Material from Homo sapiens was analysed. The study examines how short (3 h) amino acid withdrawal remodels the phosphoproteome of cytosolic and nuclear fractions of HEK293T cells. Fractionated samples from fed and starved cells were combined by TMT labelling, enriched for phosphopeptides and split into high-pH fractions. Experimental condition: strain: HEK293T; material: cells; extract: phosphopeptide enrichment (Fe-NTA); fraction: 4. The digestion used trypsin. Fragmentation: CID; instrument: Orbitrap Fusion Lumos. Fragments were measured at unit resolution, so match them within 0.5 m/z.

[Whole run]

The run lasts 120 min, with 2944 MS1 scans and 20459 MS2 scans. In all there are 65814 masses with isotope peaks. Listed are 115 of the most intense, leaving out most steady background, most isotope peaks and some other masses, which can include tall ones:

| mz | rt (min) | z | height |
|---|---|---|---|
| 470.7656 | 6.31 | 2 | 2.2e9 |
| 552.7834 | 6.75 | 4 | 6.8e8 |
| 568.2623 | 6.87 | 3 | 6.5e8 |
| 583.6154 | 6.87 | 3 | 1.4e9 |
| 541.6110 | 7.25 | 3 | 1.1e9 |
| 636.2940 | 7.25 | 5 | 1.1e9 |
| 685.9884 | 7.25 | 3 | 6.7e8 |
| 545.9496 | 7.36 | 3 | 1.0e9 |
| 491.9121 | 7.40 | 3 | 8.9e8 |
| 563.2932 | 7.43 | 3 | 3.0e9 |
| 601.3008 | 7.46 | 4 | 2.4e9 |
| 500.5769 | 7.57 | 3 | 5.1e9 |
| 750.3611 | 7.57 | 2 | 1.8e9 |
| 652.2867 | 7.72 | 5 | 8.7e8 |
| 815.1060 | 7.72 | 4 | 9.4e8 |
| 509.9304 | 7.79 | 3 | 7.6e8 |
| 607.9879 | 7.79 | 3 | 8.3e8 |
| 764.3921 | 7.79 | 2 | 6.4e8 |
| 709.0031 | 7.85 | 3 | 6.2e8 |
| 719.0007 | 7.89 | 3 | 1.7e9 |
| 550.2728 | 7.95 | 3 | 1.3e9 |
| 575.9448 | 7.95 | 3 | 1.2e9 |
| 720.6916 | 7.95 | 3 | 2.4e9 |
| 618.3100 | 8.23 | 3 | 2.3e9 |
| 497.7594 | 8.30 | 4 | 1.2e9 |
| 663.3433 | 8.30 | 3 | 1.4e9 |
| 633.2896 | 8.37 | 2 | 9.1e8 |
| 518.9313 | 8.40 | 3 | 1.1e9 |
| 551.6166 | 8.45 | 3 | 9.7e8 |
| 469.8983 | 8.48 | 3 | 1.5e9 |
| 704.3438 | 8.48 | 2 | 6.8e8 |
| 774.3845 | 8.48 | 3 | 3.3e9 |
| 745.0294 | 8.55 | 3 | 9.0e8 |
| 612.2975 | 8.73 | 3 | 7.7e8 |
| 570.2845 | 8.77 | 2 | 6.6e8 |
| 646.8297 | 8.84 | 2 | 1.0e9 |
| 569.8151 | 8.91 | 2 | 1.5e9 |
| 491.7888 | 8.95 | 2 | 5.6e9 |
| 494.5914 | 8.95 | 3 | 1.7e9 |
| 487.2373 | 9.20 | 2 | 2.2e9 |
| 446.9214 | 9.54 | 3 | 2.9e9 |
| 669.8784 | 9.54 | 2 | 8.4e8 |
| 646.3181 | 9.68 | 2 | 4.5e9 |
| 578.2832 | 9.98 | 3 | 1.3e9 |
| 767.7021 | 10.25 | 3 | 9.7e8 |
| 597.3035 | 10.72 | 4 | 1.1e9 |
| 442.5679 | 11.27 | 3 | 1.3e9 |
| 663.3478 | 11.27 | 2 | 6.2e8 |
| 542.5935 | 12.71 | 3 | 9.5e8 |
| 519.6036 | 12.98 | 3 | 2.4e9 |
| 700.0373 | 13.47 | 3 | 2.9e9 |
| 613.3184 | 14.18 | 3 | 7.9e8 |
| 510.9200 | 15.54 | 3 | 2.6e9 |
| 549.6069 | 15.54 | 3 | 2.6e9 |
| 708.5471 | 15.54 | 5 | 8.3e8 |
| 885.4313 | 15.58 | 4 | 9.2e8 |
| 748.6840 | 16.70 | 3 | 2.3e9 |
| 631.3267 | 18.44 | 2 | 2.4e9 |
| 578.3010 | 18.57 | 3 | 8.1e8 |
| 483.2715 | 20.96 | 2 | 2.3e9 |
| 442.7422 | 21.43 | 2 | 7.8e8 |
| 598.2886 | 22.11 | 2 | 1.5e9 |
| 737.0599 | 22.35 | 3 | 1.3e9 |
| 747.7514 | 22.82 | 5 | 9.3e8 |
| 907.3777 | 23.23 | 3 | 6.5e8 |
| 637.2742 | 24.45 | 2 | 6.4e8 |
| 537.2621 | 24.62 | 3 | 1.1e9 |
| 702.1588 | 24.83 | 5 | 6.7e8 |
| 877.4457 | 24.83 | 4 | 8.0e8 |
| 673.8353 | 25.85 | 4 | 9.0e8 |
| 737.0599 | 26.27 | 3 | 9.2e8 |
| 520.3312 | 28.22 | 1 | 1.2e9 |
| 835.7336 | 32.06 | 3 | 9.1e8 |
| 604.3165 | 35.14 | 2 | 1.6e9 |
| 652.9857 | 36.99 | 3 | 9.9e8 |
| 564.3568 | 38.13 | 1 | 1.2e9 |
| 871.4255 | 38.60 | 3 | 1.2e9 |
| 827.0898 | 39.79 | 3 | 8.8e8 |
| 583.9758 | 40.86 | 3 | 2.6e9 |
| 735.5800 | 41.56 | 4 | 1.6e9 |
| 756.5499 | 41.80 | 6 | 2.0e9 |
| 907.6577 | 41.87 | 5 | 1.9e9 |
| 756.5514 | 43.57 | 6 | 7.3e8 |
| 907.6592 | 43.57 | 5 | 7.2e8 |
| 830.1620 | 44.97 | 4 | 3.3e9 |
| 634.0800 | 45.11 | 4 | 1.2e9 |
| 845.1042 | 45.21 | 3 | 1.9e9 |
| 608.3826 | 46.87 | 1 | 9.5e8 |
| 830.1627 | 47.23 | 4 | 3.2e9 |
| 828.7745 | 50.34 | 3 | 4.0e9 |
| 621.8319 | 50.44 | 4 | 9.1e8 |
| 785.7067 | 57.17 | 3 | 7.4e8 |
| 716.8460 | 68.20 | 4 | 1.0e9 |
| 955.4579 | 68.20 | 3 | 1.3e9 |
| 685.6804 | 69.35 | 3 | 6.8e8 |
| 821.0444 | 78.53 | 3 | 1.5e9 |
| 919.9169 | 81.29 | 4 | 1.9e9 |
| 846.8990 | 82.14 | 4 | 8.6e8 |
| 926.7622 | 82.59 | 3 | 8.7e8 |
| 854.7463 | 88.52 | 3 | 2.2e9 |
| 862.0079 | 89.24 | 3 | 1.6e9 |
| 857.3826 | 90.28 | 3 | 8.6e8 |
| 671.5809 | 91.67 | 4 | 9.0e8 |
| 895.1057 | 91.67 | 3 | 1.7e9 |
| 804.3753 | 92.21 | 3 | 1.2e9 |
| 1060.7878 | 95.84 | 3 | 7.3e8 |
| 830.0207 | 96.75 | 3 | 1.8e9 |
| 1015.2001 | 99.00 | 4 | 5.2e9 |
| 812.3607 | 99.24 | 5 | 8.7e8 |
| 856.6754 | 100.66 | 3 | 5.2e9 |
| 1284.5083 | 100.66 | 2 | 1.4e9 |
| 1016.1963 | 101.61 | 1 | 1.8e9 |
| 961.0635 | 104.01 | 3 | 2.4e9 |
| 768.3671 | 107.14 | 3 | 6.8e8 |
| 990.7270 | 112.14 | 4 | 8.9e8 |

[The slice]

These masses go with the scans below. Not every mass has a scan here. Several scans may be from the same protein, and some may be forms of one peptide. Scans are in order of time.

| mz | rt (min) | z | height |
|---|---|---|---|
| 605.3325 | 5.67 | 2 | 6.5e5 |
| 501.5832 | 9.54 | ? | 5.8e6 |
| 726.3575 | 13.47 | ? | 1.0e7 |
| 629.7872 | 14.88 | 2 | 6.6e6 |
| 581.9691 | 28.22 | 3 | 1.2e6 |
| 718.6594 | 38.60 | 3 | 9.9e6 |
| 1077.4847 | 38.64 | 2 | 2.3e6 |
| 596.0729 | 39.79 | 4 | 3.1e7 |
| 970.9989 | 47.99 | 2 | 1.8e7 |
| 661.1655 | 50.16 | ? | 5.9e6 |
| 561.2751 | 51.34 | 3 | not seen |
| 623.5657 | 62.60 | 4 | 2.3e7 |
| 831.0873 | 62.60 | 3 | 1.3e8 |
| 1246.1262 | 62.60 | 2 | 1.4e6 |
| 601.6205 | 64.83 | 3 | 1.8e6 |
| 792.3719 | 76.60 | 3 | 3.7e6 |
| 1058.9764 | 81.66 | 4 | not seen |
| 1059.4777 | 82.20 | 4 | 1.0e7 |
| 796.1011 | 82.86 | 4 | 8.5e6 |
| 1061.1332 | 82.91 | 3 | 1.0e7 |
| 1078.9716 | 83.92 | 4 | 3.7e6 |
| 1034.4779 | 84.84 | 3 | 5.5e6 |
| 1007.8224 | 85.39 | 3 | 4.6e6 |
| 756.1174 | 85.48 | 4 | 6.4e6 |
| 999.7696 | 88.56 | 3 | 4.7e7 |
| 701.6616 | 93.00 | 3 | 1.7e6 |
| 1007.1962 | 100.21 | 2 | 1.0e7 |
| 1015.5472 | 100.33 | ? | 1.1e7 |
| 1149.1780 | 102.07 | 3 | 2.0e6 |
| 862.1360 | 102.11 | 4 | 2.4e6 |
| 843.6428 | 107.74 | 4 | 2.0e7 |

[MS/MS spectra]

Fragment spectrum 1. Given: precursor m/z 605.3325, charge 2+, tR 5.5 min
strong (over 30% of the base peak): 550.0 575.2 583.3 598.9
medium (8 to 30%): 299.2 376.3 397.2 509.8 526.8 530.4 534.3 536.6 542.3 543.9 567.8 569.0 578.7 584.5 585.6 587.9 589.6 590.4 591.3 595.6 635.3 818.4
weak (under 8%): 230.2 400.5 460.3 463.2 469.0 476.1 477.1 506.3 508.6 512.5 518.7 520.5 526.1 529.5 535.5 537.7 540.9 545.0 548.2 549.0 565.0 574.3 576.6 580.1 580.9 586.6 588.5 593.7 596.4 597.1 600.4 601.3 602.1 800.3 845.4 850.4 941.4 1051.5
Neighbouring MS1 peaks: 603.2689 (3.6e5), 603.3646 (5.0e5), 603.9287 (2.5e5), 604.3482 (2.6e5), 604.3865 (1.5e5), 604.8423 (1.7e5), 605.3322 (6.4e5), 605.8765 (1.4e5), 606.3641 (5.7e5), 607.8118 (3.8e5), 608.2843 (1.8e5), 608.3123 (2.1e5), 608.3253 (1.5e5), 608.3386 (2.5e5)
Fragment ions: -
Likeliest peptide: no peptide assigned

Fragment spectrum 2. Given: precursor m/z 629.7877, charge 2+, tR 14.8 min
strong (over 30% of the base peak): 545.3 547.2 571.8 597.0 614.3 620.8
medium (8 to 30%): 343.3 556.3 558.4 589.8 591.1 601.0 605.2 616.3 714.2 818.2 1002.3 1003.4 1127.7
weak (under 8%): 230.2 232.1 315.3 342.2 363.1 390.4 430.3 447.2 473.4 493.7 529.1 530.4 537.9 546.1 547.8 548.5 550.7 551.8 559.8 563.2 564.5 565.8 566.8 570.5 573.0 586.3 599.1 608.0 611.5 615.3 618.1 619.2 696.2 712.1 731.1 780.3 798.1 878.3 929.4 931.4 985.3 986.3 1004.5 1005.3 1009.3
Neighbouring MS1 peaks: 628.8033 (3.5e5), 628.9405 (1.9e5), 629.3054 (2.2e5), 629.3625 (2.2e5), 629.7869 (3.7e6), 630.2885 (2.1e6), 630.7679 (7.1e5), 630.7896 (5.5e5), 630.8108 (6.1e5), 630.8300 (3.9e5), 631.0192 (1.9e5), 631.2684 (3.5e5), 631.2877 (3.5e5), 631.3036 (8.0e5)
Fragment ions:
mz,ion
232.1,y(2)
315.3,a(1)
343.3,b(1)
363.1,y(3)
430.3,b(2)
545.3,b(3)
546.1,b(3) 13C
547.2,y(5)
614.3,b(4)-H3PO4
615.3,b(4)-H3PO4 13C
616.3,y(6)-H3PO4
620.8,precursor-H2O++
696.2,y(6)-H2O
714.2,y(6)
818.2,y(8)-H3PO4
878.3,b(6)-H2O
929.4,b(7)-H3PO4
1009.3,b(7)-H2O
Likeliest peptide: [TMT6plex]-LSDS[Phospho]PSMGR
Posterior probability: 99%
Protein: Protocadherin-7 (PCDH7, O60245)

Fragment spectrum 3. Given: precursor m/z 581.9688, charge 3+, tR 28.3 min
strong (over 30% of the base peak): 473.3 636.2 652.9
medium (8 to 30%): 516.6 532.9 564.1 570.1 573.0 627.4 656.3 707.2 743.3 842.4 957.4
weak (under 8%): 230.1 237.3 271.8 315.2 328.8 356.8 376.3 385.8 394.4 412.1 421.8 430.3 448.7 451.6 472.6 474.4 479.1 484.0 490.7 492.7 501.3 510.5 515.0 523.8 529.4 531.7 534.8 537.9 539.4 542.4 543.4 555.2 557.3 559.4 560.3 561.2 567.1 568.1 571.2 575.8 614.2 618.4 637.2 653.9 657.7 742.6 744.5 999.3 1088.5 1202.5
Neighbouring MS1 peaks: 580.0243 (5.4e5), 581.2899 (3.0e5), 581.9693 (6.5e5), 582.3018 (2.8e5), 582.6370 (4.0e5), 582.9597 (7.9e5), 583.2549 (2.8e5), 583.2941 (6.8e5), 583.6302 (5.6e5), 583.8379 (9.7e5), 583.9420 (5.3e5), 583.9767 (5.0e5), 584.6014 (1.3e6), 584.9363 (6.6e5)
Fragment ions:
mz,ion
376.3,y(1)
421.8,b(6)++
430.3,b(2)
451.6,y(6)++
473.3,y(2)
474.4,y(2) 13C
501.3,y(7)++
542.4,y(3)
614.2,b(4)
627.4,b(10)-H2O++
636.2,b(10)++
656.3,y(4)
743.3,b(5)
842.4,b(6)
957.4,b(7)
1088.5,b(8)
1202.5,b(9)
Likeliest peptide: [TMT6plex]-AEPSEVDMNS[Dehydrated]PK[TMT6plex]
Posterior probability: 90%
Protein: Nucleolar RNA helicase 2 (DDX21, Q9NR30)

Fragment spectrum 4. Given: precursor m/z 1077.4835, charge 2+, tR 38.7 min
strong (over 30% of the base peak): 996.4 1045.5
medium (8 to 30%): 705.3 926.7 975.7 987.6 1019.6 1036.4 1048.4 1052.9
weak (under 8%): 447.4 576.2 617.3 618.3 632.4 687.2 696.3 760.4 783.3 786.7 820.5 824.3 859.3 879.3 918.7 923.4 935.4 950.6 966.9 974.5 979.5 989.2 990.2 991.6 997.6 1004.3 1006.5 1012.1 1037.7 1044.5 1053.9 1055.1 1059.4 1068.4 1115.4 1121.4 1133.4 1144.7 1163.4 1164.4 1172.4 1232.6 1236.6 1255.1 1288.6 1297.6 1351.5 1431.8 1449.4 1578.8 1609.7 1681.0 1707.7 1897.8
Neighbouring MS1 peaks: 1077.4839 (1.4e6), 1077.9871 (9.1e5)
Fragment ions:
mz,ion
447.4,y(2)
576.2,y(3)
687.2,y(4)-H2O
705.3,y(4)
820.5,y(5)
824.3,b(5)
923.4,b(6)
935.4,y(6)
1004.3,y(7)-H3PO4
1068.4,precursor-H2O++
1121.4,b(8)-H3PO4
1133.4,y(8)-H3PO4
1232.6,y(9)-H3PO4
1236.6,b(9)-H3PO4
1351.5,b(10)-H3PO4
1578.8,y(12)-H3PO4
1609.7,b(12)-H3PO4
Likeliest peptide: [TMT6plex]-TM[Oxidation]FAQVES[Phospho]DDEEAK[TMT6plex]
Posterior probability: 99%
Protein: WD repeat-containing protein 70 (WDR70, Q9NW82)

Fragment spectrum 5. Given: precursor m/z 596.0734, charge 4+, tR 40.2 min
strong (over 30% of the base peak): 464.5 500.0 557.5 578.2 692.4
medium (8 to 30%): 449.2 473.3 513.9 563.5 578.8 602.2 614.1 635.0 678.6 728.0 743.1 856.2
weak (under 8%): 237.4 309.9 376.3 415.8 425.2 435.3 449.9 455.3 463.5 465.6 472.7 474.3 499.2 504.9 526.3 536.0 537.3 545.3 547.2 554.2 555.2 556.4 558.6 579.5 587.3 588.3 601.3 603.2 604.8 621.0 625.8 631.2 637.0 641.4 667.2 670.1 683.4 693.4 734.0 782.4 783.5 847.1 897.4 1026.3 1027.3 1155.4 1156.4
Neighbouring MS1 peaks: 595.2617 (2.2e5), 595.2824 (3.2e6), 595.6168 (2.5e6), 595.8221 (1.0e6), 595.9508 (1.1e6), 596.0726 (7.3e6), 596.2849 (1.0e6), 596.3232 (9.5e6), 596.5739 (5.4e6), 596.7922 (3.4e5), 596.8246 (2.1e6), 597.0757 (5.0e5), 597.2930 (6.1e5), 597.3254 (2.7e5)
Fragment ions:
mz,ion
415.8,y(3)++
449.2,b(6)++
464.5,y(4)++
473.3,y(2)
474.3,y(2) 13C
500.0,y(5)++
513.9,b(7)++
557.5,y(6)++
578.2,b(8)++
602.2,b(3)
603.2,b(3) 13C
614.1,y(7)++
625.8,b(9)-H2O++
635.0,b(9)++
678.6,y(8)++
683.4,b(10)-H2O++
692.4,b(10)++
728.0,b(11)++
743.1,y(9)++
897.4,b(6)
1026.3,b(7)
1027.3,b(7) 13C
1155.4,b(8)
1156.4,b(8) 13C
Likeliest peptide: [TMT6plex]-NEEPS[Dehydrated]EEEIDAPK[TMT6plex]PK[TMT6plex]
Posterior probability: 80%
Runners-up: [TMT6plex]-NEEPSE[Dehydrated]EEIDAPK[TMT6plex]PK[TMT6plex], 10%; none of these, 10%
Too few site-determining ions to place the modification firmly.
Protein: Nucleolar RNA helicase 2 (DDX21, Q9NR30)

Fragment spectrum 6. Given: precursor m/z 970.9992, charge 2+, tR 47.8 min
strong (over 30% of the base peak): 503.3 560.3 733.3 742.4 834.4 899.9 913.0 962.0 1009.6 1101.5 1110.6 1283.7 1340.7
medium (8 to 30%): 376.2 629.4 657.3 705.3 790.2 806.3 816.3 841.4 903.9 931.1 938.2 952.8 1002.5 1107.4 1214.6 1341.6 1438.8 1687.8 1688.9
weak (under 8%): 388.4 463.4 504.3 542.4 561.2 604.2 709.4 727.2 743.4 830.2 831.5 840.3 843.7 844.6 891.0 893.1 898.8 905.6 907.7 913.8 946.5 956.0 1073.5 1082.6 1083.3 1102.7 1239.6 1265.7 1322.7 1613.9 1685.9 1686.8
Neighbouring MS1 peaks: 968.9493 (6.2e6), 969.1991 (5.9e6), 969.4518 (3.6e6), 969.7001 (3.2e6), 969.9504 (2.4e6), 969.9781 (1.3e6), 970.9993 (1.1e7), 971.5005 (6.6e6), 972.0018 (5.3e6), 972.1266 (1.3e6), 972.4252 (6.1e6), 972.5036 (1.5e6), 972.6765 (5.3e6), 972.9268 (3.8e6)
Fragment ions:
mz,ion
376.2,y(1)
733.3,y(2)
742.4,b(4)
743.4,b(4) 13C
834.4,y(3)
962.0,precursor-H2O++
1101.5,y(6)-H3PO4
1107.4,b(7)
Likeliest peptide: [TMT6plex]-HHGT[Phospho]PTS[Phospho]TK[TMT6plex]K[TMT6plex]
Posterior probability: 65%
Runners-up: [TMT6plex]-HHGT[Phospho]PTST[Phospho]K[TMT6plex]K[TMT6plex], 5%; [TMT6plex]-ELPTGNHEEAEEK[TMT6plex], 5%; none of these, 25%
Protein: BMP-2-inducible protein kinase (BMP2K, Q9NSY1), if the peptide is right

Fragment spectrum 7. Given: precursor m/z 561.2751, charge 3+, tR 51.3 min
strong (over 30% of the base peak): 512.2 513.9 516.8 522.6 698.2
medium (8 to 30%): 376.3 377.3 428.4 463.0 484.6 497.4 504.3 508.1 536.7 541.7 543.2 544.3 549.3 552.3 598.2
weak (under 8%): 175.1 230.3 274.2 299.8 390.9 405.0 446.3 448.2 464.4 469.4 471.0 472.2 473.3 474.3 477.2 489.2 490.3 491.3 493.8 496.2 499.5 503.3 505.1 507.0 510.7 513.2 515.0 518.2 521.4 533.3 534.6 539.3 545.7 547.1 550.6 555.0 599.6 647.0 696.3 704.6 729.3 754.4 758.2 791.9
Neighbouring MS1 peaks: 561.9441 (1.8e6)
Fragment ions:
mz,ion
175.1,y(1)
274.2,y(2)
428.4,y(7)++
463.0,b(6)++ or y(8)-H3PO4++
598.2,y(5)
729.3,b(5)-H3PO4
Likeliest peptide: [TMT6plex]-ELSTS[Phospho]PC[Carbamidomethyl]NPIVR
Posterior probability: 65%
Runners-up: [TMT6plex]-ELST[Phospho]SPC[Carbamidomethyl]NPIVR, 15%; [TMT6plex]-ELS[Phospho]TSPC[Carbamidomethyl]NPIVR, 10%
Too few site-determining ions to place the modification firmly.
Protein: Zinc finger protein 106 (ZNF106, Q9H2Y7)

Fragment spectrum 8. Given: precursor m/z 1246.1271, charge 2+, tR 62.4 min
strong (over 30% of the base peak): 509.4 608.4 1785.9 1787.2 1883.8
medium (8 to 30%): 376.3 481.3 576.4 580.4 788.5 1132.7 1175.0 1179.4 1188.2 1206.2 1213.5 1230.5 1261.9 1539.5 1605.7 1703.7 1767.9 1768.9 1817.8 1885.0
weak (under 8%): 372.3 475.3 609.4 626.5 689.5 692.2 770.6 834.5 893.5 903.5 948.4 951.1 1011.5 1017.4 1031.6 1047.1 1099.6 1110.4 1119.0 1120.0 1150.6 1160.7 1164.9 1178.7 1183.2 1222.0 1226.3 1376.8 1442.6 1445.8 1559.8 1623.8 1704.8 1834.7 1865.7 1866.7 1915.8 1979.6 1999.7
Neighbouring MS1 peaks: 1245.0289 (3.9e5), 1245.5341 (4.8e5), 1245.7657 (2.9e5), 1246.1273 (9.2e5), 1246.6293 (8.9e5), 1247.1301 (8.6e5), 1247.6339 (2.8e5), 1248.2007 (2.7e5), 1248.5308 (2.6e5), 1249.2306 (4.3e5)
Fragment ions:
mz,ion
372.3,b(2)
376.3,y(1)
475.3,y(2)
481.3,a(3)
509.4,b(3)
576.4,y(3)
580.4,a(4)
608.4,b(4)
609.4,b(4) 13C
689.5,y(4)
770.6,y(5)-H2O
788.5,y(5)
834.5,b(6)
903.5,y(6)
948.4,b(7)
1011.5,y(16)-H3PO4++
1017.4,b(8)-H3PO4
1031.6,y(7)
1047.1,y(17)-H3PO4++
1132.7,b(9)-H3PO4
1160.7,y(8)
1213.5,b(9)-NH3
1230.5,b(9)
1261.9,y(9)
1376.8,y(10)
1442.6,b(11)-H2O
1445.8,y(11)-H3PO4
1559.8,y(12)-H3PO4
1605.7,b(13)-H3PO4
1703.7,b(13)
1785.9,y(14)-H3PO4
1787.2,y(13)
1817.8,b(15)-H3PO4
1883.8,y(14)
1885.0,y(15)-H3PO4
1915.8,b(15)
Likeliest peptide: [TMT6plex]-AAHVPENS[Phospho]DTEQDVLTVK[TMT6plex]
Posterior probability: 99%
Protein: Zinc finger protein 106 (ZNF106, Q9H2Y7)

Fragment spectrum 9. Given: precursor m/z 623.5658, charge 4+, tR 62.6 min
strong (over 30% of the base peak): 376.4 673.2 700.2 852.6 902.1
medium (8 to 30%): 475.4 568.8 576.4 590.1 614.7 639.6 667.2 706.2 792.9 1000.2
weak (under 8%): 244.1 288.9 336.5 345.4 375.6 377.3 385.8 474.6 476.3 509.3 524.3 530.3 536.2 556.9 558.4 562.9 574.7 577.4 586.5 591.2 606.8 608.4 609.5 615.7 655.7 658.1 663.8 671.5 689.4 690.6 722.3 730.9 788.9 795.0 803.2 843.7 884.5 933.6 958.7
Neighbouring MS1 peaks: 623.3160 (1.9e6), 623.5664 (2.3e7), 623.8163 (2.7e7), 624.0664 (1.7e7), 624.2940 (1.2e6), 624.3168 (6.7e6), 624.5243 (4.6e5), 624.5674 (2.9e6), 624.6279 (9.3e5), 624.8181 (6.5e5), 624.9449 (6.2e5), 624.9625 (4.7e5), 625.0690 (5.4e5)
The same neutral mass as scan 8, in a different charge state and at about the same time. The peaks in common include scan 8's b(4), y(1), y(2) and y(3).
Fragment ions:
mz,ion
345.4,y(4)++
376.4,y(1)
377.3,y(1) 13C
475.4,y(2)
476.3,y(2) 13C
576.4,y(3)
577.4,y(3) 13C
608.4,b(4)
609.5,b(4) 13C
671.5,y(4)-H2O
730.9,b(11)++
795.0,b(12)++
852.6,b(13)++
902.1,b(14)++
1000.2,b(16)-H2O++
Likeliest peptide: [TMT6plex]-AAHVPENS[Phospho]DTEQDVLTVK[TMT6plex]
Posterior probability: 80%
Runners-up: [TMT6plex]-AAHVPENSDT[Phospho]EQDVLTVK[TMT6plex], 15%
Too few site-determining ions to place the modification firmly.
Protein: Zinc finger protein 106 (ZNF106, Q9H2Y7)

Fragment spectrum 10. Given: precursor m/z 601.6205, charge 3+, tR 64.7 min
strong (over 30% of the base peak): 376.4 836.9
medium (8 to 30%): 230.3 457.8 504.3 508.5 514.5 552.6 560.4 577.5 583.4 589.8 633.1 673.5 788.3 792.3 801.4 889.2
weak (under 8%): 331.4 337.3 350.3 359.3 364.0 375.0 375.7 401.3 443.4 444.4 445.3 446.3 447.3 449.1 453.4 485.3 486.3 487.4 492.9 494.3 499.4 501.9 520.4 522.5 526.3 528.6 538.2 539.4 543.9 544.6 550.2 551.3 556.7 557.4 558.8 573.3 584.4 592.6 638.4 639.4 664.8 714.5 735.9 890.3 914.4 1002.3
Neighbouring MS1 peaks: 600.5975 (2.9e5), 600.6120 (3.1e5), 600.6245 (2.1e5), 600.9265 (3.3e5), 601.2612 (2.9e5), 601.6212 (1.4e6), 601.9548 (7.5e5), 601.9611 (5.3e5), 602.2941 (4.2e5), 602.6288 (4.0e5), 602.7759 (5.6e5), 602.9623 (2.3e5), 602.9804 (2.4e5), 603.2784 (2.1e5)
Fragment ions:
mz,ion
445.3,y(7)++
457.8,b(6)++
501.9,y(8)++
508.5,b(7)++
526.3,y(4)
560.4,b(3)
639.4,b(9)++
673.5,b(4)
788.3,y(6)
801.4,b(5)
Likeliest peptide: [TMT6plex]-ESNLQLTDFS[Phospho]PSR
Posterior probability: 80%
Runners-up: [TMT6plex]-ESNLQLTDFSPS[Phospho]R, 20%
Too few site-determining ions to place the modification firmly.
Protein: Actin maturation protease (ACTMAP, Q5BKX5)

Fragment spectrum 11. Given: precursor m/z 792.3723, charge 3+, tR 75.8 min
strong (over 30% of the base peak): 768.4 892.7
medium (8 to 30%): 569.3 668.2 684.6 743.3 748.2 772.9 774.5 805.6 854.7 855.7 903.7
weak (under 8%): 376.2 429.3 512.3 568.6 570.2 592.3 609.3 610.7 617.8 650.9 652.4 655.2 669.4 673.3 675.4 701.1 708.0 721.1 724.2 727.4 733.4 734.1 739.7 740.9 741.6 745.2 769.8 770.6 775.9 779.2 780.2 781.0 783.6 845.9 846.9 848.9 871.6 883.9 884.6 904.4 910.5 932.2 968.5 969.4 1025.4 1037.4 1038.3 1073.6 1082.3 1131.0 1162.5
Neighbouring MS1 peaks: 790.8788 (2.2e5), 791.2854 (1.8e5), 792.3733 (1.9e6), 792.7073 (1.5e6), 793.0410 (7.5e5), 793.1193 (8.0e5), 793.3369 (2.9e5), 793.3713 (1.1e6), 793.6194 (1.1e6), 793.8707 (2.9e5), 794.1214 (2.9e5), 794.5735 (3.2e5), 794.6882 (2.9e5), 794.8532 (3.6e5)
Fragment ions:
mz,ion
429.3,b(2)
512.3,y(5)
569.3,y(6)
570.2,y(6) 13C
668.2,y(7)
684.6,b(11)-H3PO4++
768.4,b(5)
805.6,b(13)-H3PO4++
854.7,b(13)++
903.7,b(14)++
910.5,y(9)
968.5,b(7)
969.4,b(7) 13C
1025.4,y(10)
Likeliest peptide: [TMT6plex]-QAPELSLS[Phospho]SQDLEVGGNQGH
Posterior probability: 50%
Runners-up: [TMT6plex]-QAPELSLSS[Phospho]QDLEVGGNQGH, 40%; [TMT6plex]-QAPELS[Phospho]LSSQDLEVGGNQGH, 5%
Too few site-determining ions to place the modification firmly.
Protein: Isoform DFF35 of DNA fragmentation factor subunit alpha (DFFA, O00273-2)

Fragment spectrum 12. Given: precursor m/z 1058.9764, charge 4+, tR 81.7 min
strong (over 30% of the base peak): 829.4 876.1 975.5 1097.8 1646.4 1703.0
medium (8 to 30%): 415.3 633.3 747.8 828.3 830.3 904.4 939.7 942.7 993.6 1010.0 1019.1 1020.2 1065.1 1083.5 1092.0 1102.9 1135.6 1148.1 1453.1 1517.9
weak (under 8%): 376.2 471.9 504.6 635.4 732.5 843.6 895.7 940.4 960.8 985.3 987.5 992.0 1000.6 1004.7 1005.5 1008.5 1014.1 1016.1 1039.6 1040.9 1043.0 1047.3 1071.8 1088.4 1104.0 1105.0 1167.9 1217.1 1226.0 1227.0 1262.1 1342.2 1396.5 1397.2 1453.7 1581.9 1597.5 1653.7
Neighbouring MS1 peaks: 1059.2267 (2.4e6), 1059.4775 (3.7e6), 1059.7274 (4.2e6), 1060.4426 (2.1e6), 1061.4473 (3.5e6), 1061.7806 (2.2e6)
Fragment ions:
mz,ion
376.2,y(1)
415.3,y(5)++
471.9,y(6)++
633.3,y(3)
732.5,y(4)
747.8,b(11)++
829.4,y(5)
830.3,y(5) 13C
904.4,b(14)++
939.7,b(15)++
942.7,y(6)
975.5,b(16)++
985.3,y(15)-H3PO4++
1008.5,b(7)
1010.0,b(17)-H2O++
1019.1,b(17)++
1083.5,b(18)++
1088.4,b(8)-NH3
1148.1,b(19)++
1396.5,b(23)++
1453.1,b(24)++
1517.9,b(25)++
1581.9,b(26)++
1597.5,b(27)-H3PO4++
1646.4,b(27)++
1653.7,b(28)-H3PO4++
1703.0,b(28)++
Likeliest peptide: [TMT6plex]-NGFPHPEPDC[Carbamidomethyl]NPSEAASEESNS[Phospho]EIEQEIPVEQK[TMT6plex]
Posterior probability: 50%
Runners-up: [TMT6plex]-NGFPHPEPDC[Carbamidomethyl]NPSEAASEES[Phospho]NSEIEQEIPVEQK[TMT6plex], 45%
Too few site-determining ions to place the modification firmly.
Protein: Nucleolar RNA helicase 2 (DDX21, Q9NR30)

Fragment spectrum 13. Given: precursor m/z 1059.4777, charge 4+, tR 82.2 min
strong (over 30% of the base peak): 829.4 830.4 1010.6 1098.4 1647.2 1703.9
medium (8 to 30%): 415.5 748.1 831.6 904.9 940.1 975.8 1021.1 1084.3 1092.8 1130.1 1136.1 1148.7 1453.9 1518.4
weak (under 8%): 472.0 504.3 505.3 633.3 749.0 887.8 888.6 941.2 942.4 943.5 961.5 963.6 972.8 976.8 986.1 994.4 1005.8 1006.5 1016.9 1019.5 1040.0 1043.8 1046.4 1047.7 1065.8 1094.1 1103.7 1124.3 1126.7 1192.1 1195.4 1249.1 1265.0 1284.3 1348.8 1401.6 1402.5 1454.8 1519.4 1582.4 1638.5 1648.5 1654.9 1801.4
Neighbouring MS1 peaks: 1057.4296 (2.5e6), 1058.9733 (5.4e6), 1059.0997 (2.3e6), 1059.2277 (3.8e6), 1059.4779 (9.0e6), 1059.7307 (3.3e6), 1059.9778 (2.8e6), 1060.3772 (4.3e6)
Fragment ions:
mz,ion
415.5,y(5)++
504.3,y(2)
633.3,y(3)
748.1,b(11)++
829.4,y(5)
830.4,y(5) 13C
904.9,b(14)++
940.1,b(15)++
942.4,y(6)
975.8,b(16)++
1010.6,b(17)-H3PO4++
1124.3,b(18)++
1453.9,b(24)++
1518.4,b(25)++
1582.4,b(26)++
1801.4,b(30)++
Likeliest peptide: [TMT6plex]-N[Deamidated]GFPHPEPDC[Carbamidomethyl]NPSEAAS[Phospho]EESNSEIEQEIPVEQK[TMT6plex] picked at isotope +1
Posterior probability: 80%
Runners-up: [TMT6plex]-NGFPHPEPDC[Carbamidomethyl]N[Deamidated]PSEAAS[Phospho]EESNSEIEQEIPVEQK[TMT6plex] picked at isotope +1, 5%; none of these, 15%
Protein: Nucleolar RNA helicase 2 (DDX21, Q9NR30)

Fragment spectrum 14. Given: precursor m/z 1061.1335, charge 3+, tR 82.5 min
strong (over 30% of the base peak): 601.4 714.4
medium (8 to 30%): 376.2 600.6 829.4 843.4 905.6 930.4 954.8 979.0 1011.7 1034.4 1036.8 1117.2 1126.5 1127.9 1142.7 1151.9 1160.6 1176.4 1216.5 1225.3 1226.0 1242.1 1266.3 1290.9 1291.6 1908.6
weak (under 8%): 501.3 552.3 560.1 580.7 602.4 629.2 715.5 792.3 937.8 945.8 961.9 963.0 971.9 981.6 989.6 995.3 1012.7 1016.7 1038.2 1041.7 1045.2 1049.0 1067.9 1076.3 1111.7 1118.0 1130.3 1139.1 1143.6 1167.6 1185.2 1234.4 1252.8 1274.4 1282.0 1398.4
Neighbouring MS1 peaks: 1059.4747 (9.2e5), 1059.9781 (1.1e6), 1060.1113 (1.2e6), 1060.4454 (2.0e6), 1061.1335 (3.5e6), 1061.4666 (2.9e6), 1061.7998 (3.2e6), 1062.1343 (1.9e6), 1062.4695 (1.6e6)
Fragment ions:
mz,ion
376.2,y(1)
501.3,b(3)
580.7,y(8)++
601.4,y(3)
602.4,y(3) 13C
629.2,b(4)
714.4,y(4)
715.5,y(4) 13C
792.3,b(5)
843.4,y(5)
905.6,b(6) or b(13)-H3PO4++
930.4,y(6)
945.8,b(13)-H2O++
954.8,b(13)++
1011.7,b(14)++
1034.4,b(7)
1126.5,b(16)++
1139.1,y(16)++
1160.6,y(8)
1225.3,b(18)-H2O++
1234.4,b(18)++
1242.1,b(19)-H3PO4++
1282.0,b(19)-H2O++
1290.9,b(19)++ or b(20)-H3PO4++
1908.6,b(13)
Likeliest peptide: [TMT6plex]-TAVQYIES[Phospho]S[Phospho]DS[Phospho]EEIETSELPQK[TMT6plex]
Posterior probability: 95%
Protein: Helicase-like transcription factor (HLTF, Q14527)

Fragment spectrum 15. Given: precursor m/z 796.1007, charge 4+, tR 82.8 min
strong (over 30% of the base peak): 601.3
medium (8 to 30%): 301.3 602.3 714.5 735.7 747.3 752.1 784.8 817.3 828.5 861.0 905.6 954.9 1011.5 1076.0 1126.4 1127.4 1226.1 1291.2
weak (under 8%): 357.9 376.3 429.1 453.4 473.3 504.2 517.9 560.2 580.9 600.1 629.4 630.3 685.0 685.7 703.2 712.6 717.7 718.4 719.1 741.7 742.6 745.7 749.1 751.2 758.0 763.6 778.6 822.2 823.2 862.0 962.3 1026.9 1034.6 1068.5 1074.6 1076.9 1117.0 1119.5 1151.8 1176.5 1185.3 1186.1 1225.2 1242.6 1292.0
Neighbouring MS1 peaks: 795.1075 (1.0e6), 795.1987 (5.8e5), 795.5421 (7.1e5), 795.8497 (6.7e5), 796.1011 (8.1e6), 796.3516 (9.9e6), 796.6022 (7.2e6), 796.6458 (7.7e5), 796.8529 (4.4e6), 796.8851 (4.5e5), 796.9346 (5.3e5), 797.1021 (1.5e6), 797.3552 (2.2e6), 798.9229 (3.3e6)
Same neutral mass as scan 14, at another charge and at about the same time. Shared peaks include that scan's b(7), b(13)++, b(14)++, b(16)++, y(1), y(3), y(4) and y(8)++.
Fragment ions:
mz,ion
301.3,y(3)++
357.9,y(4)++
376.3,y(1)
473.3,a(3)
580.9,y(8)++
601.3,y(3)
602.3,y(3) 13C
629.4,b(4)
630.3,b(4) 13C
714.5,y(4)
817.3,b(11)-H2O++ or b(11)-NH3++
905.6,b(6) or b(13)-H3PO4++
954.9,b(13)++
962.3,b(14)-H3PO4++
1011.5,b(14)++
1026.9,b(15)-H3PO4++
1034.6,b(7)
1074.6,y(15)++
1076.0,b(15)++
1126.4,b(16)++
1291.2,b(19)++
Likeliest peptide: [TMT6plex]-TAVQYIES[Phospho]S[Phospho]DS[Phospho]EEIETSELPQK[TMT6plex]
Posterior probability: 85%
Runners-up: none of these, 15%
Protein: Helicase-like transcription factor (HLTF, Q14527)

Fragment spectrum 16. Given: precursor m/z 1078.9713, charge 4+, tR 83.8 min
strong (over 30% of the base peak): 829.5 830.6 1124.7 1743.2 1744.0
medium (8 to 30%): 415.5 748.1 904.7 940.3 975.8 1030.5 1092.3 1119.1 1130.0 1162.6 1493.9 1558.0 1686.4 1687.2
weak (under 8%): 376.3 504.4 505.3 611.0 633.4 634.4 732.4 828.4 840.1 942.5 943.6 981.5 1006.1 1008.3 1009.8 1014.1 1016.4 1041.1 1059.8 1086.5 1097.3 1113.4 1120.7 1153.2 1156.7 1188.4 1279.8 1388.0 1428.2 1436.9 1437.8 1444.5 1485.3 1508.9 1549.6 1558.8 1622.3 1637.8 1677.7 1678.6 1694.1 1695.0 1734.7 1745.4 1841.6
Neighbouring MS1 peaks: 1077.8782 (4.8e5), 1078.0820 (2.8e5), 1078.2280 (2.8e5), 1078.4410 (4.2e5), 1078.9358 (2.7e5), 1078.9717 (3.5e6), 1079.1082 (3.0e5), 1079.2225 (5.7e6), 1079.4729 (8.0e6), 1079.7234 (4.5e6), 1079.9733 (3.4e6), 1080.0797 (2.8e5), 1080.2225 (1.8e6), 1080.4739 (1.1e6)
Fragment ions:
mz,ion
376.3,y(1)
415.5,y(5)++
504.4,y(2)
611.0,b(9)++
633.4,y(3)
634.4,y(3) 13C
732.4,y(4)
748.1,b(11)++
829.5,y(5)
830.6,y(5) 13C
840.1,b(13)++
904.7,b(14)++
940.3,b(15)++
942.5,y(6)
943.6,y(6) 13C
975.8,b(16)++
1008.3,b(7)
1009.8,b(17)-H3PO4++
1279.8,b(21)-H3PO4++
1388.0,b(23)-H3PO4++
1508.9,b(25)-H3PO4++
1558.0,b(25)++
1686.4,b(27)++
1694.1,b(28)-H3PO4++
1743.2,b(28)++
Likeliest peptide: [TMT6plex]-NGFPHPEPDC[Carbamidomethyl]NPSEAAS[Phospho]EES[Phospho]NSEIEQEIPVEQK[TMT6plex]
Posterior probability: 40%
Runners-up: [TMT6plex]-NGFPHPEPDC[Carbamidomethyl]NPSEAAS[Phospho]EESNS[Phospho]EIEQEIPVEQK[TMT6plex], 25%; [TMT6plex]-NGFPHPEPDC[Carbamidomethyl]NPSEAASEES[Phospho]NS[Phospho]EIEQEIPVEQK[TMT6plex], 25%
Too few site-determining ions to place the modification firmly.
Protein: Nucleolar RNA helicase 2 (DDX21, Q9NR30)

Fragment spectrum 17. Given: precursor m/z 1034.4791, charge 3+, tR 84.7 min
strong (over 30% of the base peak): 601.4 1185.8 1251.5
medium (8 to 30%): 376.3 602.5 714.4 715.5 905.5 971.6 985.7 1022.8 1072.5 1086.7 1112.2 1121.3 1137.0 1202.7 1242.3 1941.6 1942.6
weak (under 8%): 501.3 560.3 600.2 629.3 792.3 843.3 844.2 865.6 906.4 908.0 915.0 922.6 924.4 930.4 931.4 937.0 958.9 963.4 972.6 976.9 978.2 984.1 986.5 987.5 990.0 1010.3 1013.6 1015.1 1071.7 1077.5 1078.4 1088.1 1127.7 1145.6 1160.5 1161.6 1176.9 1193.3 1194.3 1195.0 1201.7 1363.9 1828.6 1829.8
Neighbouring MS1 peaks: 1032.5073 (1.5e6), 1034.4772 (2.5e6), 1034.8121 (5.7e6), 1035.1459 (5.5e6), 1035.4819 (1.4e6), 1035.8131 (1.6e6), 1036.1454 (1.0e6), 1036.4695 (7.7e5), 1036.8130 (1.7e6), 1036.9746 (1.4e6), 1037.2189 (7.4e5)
Fragment ions:
mz,ion
376.3,y(1)
501.3,b(3)
601.4,y(3)
602.5,y(3) 13C
629.3,b(4)
714.4,y(4)
715.5,y(4) 13C
792.3,b(5)
843.3,y(5)
844.2,y(5) 13C
905.5,b(6)
906.4,b(6) 13C
915.0,b(13)++
922.6,b(14)-H3PO4++
930.4,y(6)
971.6,b(14)++
985.7,y(15)-H3PO4++
1013.6,y(7)-H2O
1077.5,b(16)-H2O++
1086.7,b(16)++
1121.3,b(8) or b(17)-H2O++
1145.6,b(18)-H3PO4++
1160.5,y(8)
1161.6,y(8) 13C
1185.8,b(18)-H2O++
1251.5,b(19)++
1828.6,b(13)
1941.6,b(14)
1942.6,b(14) 13C
Likeliest peptide: [TMT6plex]-TAVQYIESS[Phospho]DS[Phospho]EEIETSELPQK[TMT6plex]
Posterior probability: 40%
Runners-up: [TMT6plex]-TAVQYIES[Phospho]SDS[Phospho]EEIETSELPQK[TMT6plex], 30%; [TMT6plex]-TAVQYIES[Phospho]S[Phospho]DSEEIETSELPQK[TMT6plex], 30%
Too few site-determining ions to place the modification firmly.
Protein: Helicase-like transcription factor (HLTF, Q14527)

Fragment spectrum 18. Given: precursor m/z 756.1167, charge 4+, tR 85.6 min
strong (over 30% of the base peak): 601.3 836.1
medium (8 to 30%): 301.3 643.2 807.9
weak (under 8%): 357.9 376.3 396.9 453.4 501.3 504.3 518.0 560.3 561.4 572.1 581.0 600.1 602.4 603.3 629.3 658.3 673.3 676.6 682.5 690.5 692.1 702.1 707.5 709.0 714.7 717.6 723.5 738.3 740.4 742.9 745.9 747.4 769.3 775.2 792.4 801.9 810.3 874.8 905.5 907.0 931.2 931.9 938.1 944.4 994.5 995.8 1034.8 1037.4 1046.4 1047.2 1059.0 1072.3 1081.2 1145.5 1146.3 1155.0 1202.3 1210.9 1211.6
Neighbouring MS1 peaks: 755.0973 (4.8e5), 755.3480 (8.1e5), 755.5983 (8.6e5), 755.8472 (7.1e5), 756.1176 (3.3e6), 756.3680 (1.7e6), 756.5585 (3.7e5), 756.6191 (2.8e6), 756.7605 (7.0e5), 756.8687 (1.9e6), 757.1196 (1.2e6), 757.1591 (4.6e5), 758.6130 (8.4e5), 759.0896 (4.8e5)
Compared with scan 15, this peptide measures about 159.94 Da lighter. Shared peaks include that scan's b(4), y(1), y(3) and y(3)++. Moved by the same mass, divided by the ion's charge: scan 15's y(15)++ to 994.5.
Fragment ions:
mz,ion
301.3,y(3)++
376.3,y(1)
501.3,b(3)
504.3,y(2)
601.3,y(3)
602.4,y(3) 13C
629.3,b(4)
745.9,b(11)++
792.4,b(5)
810.3,b(12)++
905.5,b(6)
994.5,y(15)++
1059.0,y(16)++
Likeliest peptide: [TMT6plex]-TAVQYIESSDS[Phospho]EEIETSELPQK[TMT6plex]
Posterior probability: 70%
Runners-up: [TMT6plex]-TAVQYIESS[Phospho]DSEEIETSELPQK[TMT6plex], 20%; [TMT6plex]-TAVQYIES[Phospho]SDSEEIETSELPQK[TMT6plex], 5%
Too few site-determining ions to place the modification firmly.
Protein: Helicase-like transcription factor (HLTF, Q14527)

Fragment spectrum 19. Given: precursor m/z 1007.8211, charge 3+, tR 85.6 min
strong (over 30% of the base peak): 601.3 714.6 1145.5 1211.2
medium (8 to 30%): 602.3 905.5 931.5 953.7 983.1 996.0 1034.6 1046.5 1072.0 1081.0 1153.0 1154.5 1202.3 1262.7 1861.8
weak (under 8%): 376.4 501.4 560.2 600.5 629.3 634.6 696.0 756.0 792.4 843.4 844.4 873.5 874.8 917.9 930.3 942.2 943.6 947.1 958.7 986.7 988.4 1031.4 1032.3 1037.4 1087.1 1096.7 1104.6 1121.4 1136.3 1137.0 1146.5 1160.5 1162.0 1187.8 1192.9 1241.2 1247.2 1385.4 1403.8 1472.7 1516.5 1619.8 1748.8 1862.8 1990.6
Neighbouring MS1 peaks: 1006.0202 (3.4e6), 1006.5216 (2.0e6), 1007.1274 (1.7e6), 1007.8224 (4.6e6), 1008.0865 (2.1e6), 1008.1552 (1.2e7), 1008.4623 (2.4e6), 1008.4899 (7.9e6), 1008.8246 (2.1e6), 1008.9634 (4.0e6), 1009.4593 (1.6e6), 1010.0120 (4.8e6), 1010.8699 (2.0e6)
Relative to scan 15, this peptide measures about 159.93 Da lighter. Shared peaks include scan 15's b(4), b(7), y(1), y(3) and y(4). Shifted by that mass, divided by the ion's charge: that scan's b(13)++ to 874.8, b(14)++ to 931.5, b(15)++ to 996.0, b(16)++ to 1046.5, b(19)++ to 1211.2.
Fragment ions:
mz,ion
376.4,y(1)
501.4,b(3)
601.3,y(3)
602.3,y(3) 13C
629.3,b(4)
714.6,y(4)
792.4,b(5)
843.4,y(5)
844.4,y(5) 13C
874.8,b(13)++
905.5,b(6)
930.3,y(6)
931.5,b(14)++
947.1,b(15)-H3PO4++
996.0,b(15)++
1031.4,y(7)
1032.3,y(7) 13C
1034.6,b(7)
1037.4,b(16)-H2O++
1046.5,b(16)++
1081.0,b(17)-H2O++
1104.6,b(8)-NH3
1121.4,b(8)
1145.5,b(18)-H2O++
1154.5,b(18)++
1160.5,y(8)
1162.0,b(19)-H3PO4++
1202.3,b(19)-H2O++
1211.2,b(19)++
1472.7,b(11)-H2O
1619.8,b(12)
1748.8,b(13)
1861.8,b(14)
1862.8,b(14) 13C
Likeliest peptide: [TMT6plex]-TAVQYIESS[Phospho]DSEEIETSELPQK[TMT6plex]
Posterior probability: 60%
Runners-up: [TMT6plex]-TAVQYIES[Phospho]SDSEEIETSELPQK[TMT6plex], 20%; [TMT6plex]-TAVQYIESSDS[Phospho]EEIETSELPQK[TMT6plex], 15%
Too few site-determining ions to place the modification firmly.
Protein: Helicase-like transcription factor (HLTF, Q14527)

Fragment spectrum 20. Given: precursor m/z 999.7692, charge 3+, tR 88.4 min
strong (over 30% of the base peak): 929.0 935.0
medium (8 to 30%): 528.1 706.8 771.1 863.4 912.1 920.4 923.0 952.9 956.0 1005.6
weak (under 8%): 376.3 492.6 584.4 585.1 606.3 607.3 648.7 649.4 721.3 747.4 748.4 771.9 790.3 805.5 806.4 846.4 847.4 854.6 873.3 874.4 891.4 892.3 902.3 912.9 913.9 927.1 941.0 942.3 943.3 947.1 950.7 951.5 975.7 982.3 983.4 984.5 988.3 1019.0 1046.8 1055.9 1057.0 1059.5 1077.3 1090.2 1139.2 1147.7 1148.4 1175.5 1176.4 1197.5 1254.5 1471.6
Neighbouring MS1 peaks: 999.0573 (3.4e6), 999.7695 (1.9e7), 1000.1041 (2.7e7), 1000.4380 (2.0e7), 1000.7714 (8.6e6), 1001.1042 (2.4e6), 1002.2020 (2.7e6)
Fragment ions:
mz,ion
376.3,y(1)
528.1,b(7)++
584.4,b(8)++
606.3,y(3)
607.3,y(3) 13C
706.8,b(10)++
721.3,y(4)
747.4,b(4)
771.1,b(11)++
790.3,y(5)-H3PO4
805.5,b(12)-H3PO4++
846.4,b(5)
847.4,b(5) 13C
854.6,b(12)++
912.1,b(13)++
956.0,b(15)-H3PO4++
1090.2,b(17)-H3PO4++
1139.2,b(17)++
1147.7,b(18)-H3PO4++
1175.5,y(8)
1176.4,y(8) 13C
Likeliest peptide: [TMT6plex]-IEFQVHALEDES[Phospho]DGETS[Phospho]DTEK[TMT6plex]
Posterior probability: 75%
Runners-up: [TMT6plex]-IEFQVHALEDES[Phospho]DGET[Phospho]SDTEK[TMT6plex], 25%
Too few site-determining ions to place the modification firmly.
Protein: Zinc finger protein 106 (ZNF106, Q9H2Y7)

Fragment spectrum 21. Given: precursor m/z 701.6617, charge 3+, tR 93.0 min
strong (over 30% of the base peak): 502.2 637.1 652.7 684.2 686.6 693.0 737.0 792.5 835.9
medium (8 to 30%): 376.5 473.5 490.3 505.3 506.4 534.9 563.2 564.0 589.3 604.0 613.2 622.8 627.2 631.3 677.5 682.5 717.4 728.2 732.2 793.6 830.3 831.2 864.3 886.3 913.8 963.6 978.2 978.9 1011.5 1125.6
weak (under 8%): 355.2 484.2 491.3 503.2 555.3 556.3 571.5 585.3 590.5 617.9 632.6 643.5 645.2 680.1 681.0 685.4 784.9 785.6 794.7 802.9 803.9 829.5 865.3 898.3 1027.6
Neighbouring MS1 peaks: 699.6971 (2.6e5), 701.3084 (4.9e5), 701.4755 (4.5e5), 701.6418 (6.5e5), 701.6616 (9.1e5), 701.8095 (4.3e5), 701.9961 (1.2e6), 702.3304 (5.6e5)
Fragment ions:
mz,ion
484.2,y(4)-H2O
502.2,y(4)
563.2,b(8)++
613.2,y(5)-H2O
631.3,y(5)
637.1,b(9)++
677.5,b(10)-H2O++
686.6,b(10)++
732.2,y(6)
737.0,b(11)++
792.5,b(12)-H2O++
831.2,y(7)
864.3,b(5)
865.3,b(5) 13C
913.8,b(14)++
978.9,b(15)++
1011.5,b(6)
1125.6,b(8)
Likeliest peptide: [TMT6plex]-YQDEVFGGFVTEPQEE
Posterior probability: 90%
Protein: Ras GTPase-activating protein-binding protein 1 (G3BP1, Q13283)

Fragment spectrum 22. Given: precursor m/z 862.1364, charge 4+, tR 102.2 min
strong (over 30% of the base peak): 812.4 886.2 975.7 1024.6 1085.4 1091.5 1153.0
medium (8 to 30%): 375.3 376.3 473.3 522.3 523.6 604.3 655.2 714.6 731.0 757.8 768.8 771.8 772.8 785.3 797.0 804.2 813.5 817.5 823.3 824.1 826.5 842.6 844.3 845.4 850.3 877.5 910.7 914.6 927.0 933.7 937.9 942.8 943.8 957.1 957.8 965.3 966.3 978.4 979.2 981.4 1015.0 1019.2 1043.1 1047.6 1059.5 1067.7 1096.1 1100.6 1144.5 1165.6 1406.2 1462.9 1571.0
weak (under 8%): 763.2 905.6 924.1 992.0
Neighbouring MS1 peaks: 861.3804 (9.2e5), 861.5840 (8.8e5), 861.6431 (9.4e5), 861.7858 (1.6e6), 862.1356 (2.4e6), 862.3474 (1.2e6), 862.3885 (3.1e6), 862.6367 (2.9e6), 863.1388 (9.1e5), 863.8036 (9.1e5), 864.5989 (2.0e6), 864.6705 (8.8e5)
Fragment ions:
mz,ion
375.3,y(3)
522.3,y(4)
714.6,b(10)++
763.2,b(11)-H2O++
886.2,b(13)++
905.6,b(14)-H2O++
914.6,b(14)++
978.4,b(15)++ or y(24)+++
1043.1,b(16)++
1091.5,b(17)-H2O++
1100.6,b(17)++
1406.2,b(22)++
1462.9,b(23)++
Likeliest peptide: [TMT6plex]-ALVLDC[Carbamidomethyl]HYPEDEVGQEDEAES[Phospho]DIFSIR
Posterior probability: 90%
Protein: Complement component 1 Q subcomponent-binding protein, mitochondrial (C1QBP, Q07021)

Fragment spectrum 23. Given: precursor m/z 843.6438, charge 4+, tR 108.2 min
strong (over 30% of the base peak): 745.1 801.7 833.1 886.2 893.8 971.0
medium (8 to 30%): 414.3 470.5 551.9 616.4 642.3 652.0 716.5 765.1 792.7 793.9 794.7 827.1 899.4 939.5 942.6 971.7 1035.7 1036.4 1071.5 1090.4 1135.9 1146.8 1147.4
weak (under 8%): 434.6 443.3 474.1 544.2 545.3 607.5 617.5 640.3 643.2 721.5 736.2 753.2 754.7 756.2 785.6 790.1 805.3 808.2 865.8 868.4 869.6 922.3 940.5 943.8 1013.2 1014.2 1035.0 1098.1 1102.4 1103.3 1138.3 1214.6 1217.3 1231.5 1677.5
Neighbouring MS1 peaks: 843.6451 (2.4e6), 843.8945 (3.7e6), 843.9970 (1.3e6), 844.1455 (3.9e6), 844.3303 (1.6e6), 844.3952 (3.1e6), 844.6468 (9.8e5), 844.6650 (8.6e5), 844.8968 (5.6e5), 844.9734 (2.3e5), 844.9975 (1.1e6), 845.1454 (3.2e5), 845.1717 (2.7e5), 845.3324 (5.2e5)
Fragment ions:
mz,ion
414.3,b(2)
443.3,y(4)-H3PO4
544.2,y(5)-H3PO4
551.9,b(8)++
616.4,b(9)++
640.3,b(4)
642.3,y(5)
643.2,y(5) 13C
652.0,b(10)++
716.5,b(11)++
745.1,y(13)-H3PO4++ or b(12)++
793.9,y(13)++
801.7,y(14)-H3PO4++ or b(13)++
868.4,b(6)
886.2,y(15)++
893.8,b(15)++
939.5,b(7)
940.5,b(7) 13C
942.6,y(16)++
971.0,y(17)++
1013.2,y(8)
1035.7,y(18)++
1102.4,b(8)
1135.9,y(20)++
1217.3,y(21)++
1231.5,b(9)
Likeliest peptide: [TMT6plex]-AIPELDAYEAEGLALDDEDVEELTAS[Phospho]QR
Posterior probability: 75%
Runners-up: [TMT6plex]-AIPELDAYEAEGLALDDEDVEELT[Phospho]ASQR, 25%
Too few site-determining ions to place the modification firmly.
Protein: DNA replication licensing factor MCM2 (MCM2, P49736)

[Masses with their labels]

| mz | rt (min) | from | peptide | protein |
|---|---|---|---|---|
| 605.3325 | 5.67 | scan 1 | unknown | - |
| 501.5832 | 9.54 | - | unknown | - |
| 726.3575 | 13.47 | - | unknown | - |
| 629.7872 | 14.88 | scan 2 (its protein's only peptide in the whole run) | [TMT6plex]-LSDS[Phospho]PSMGR | PCDH7 (rests on one peptide) |
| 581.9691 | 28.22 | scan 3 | [TMT6plex]-AEPSEVDMNS[Dehydrated]PK[TMT6plex] | DDX21 |
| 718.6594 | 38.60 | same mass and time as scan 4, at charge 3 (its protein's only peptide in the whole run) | [TMT6plex]-TM[Oxidation]FAQVES[Phospho]DDEEAK[TMT6plex] | WDR70 (rests on one peptide) |
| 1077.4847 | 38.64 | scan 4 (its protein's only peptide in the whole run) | [TMT6plex]-TM[Oxidation]FAQVES[Phospho]DDEEAK[TMT6plex] | WDR70 (rests on one peptide) |
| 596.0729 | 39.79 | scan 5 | [TMT6plex]-NEEPS[Dehydrated]EEEIDAPK[TMT6plex]PK[TMT6plex] (site uncertain) | DDX21 |
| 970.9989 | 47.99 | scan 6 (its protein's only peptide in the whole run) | [TMT6plex]-HHGT[Phospho]PTS[Phospho]TK[TMT6plex]K[TMT6plex] (uncertain) | BMP2K, if the peptide is right (rests on one peptide) |
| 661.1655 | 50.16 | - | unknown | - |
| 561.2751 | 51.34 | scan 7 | [TMT6plex]-ELSTS[Phospho]PC[Carbamidomethyl]NPIVR (site uncertain) | ZNF106 |
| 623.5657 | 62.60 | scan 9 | [TMT6plex]-AAHVPENS[Phospho]DTEQDVLTVK[TMT6plex] (site uncertain) | ZNF106 |
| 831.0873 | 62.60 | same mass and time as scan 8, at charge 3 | [TMT6plex]-AAHVPENS[Phospho]DTEQDVLTVK[TMT6plex] | ZNF106 |
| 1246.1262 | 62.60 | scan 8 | [TMT6plex]-AAHVPENS[Phospho]DTEQDVLTVK[TMT6plex] | ZNF106 |
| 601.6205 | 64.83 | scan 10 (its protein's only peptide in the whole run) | [TMT6plex]-ESNLQLTDFS[Phospho]PSR (site uncertain) | ACTMAP (rests on one peptide) |
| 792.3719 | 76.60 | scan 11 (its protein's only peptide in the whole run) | [TMT6plex]-QAPELSLS[Phospho]SQDLEVGGNQGH (site uncertain) | DFFA (rests on one peptide) |
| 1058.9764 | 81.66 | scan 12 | [TMT6plex]-NGFPHPEPDC[Carbamidomethyl]NPSEAASEESNS[Phospho]EIEQEIPVEQK[TMT6plex] (site uncertain) | DDX21 |
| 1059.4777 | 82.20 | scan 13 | [TMT6plex]-N[Deamidated]GFPHPEPDC[Carbamidomethyl]NPSEAAS[Phospho]EESNSEIEQEIPVEQK[TMT6plex] picked at isotope +1 (uncertain) | DDX21 |
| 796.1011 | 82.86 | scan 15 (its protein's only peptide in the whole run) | [TMT6plex]-TAVQYIES[Phospho]S[Phospho]DS[Phospho]EEIETSELPQK[TMT6plex] | HLTF (rests on one peptide) |
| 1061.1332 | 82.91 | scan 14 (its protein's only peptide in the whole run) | [TMT6plex]-TAVQYIES[Phospho]S[Phospho]DS[Phospho]EEIETSELPQK[TMT6plex] | HLTF (rests on one peptide) |
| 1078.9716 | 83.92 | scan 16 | [TMT6plex]-NGFPHPEPDC[Carbamidomethyl]NPSEAAS[Phospho]EES[Phospho]NSEIEQEIPVEQK[TMT6plex] (site uncertain) | DDX21 |
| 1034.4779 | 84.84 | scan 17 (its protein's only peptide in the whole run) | [TMT6plex]-TAVQYIESS[Phospho]DS[Phospho]EEIETSELPQK[TMT6plex] (site uncertain) | HLTF (rests on one peptide) |
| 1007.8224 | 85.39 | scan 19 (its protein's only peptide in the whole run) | [TMT6plex]-TAVQYIESS[Phospho]DSEEIETSELPQK[TMT6plex] (site uncertain) | HLTF (rests on one peptide) |
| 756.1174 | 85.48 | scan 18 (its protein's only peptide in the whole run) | [TMT6plex]-TAVQYIESSDS[Phospho]EEIETSELPQK[TMT6plex] (site uncertain) | HLTF (rests on one peptide) |
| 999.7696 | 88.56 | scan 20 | [TMT6plex]-IEFQVHALEDES[Phospho]DGETS[Phospho]DTEK[TMT6plex] (site uncertain) | ZNF106 |
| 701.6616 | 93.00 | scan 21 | [TMT6plex]-YQDEVFGGFVTEPQEE | G3BP1 |
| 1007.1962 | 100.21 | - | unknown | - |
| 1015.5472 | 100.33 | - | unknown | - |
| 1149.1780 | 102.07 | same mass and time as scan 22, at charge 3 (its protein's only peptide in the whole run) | [TMT6plex]-ALVLDC[Carbamidomethyl]HYPEDEVGQEDEAES[Phospho]DIFSIR | C1QBP (rests on one peptide) |
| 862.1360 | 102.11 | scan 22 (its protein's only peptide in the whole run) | [TMT6plex]-ALVLDC[Carbamidomethyl]HYPEDEVGQEDEAES[Phospho]DIFSIR | C1QBP (rests on one peptide) |
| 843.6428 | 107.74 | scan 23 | [TMT6plex]-AIPELDAYEAEGLALDDEDVEELTAS[Phospho]QR (site uncertain) | MCM2 |

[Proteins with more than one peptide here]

- Scans 3, 5, 12, 13 and 16: 3 peptides of Nucleolar RNA helicase 2 (DDX21, Q9NR30). These scans cover residues 62-73, 117-131 and 152-184 of its 783 residues.
- Scans 7, 8, 9 and 20: 3 peptides of Zinc finger protein 106 (ZNF106, Q9H2Y7). These scans cover residues 579-599, 637-648 and 1363-1380 of its 1883 residues.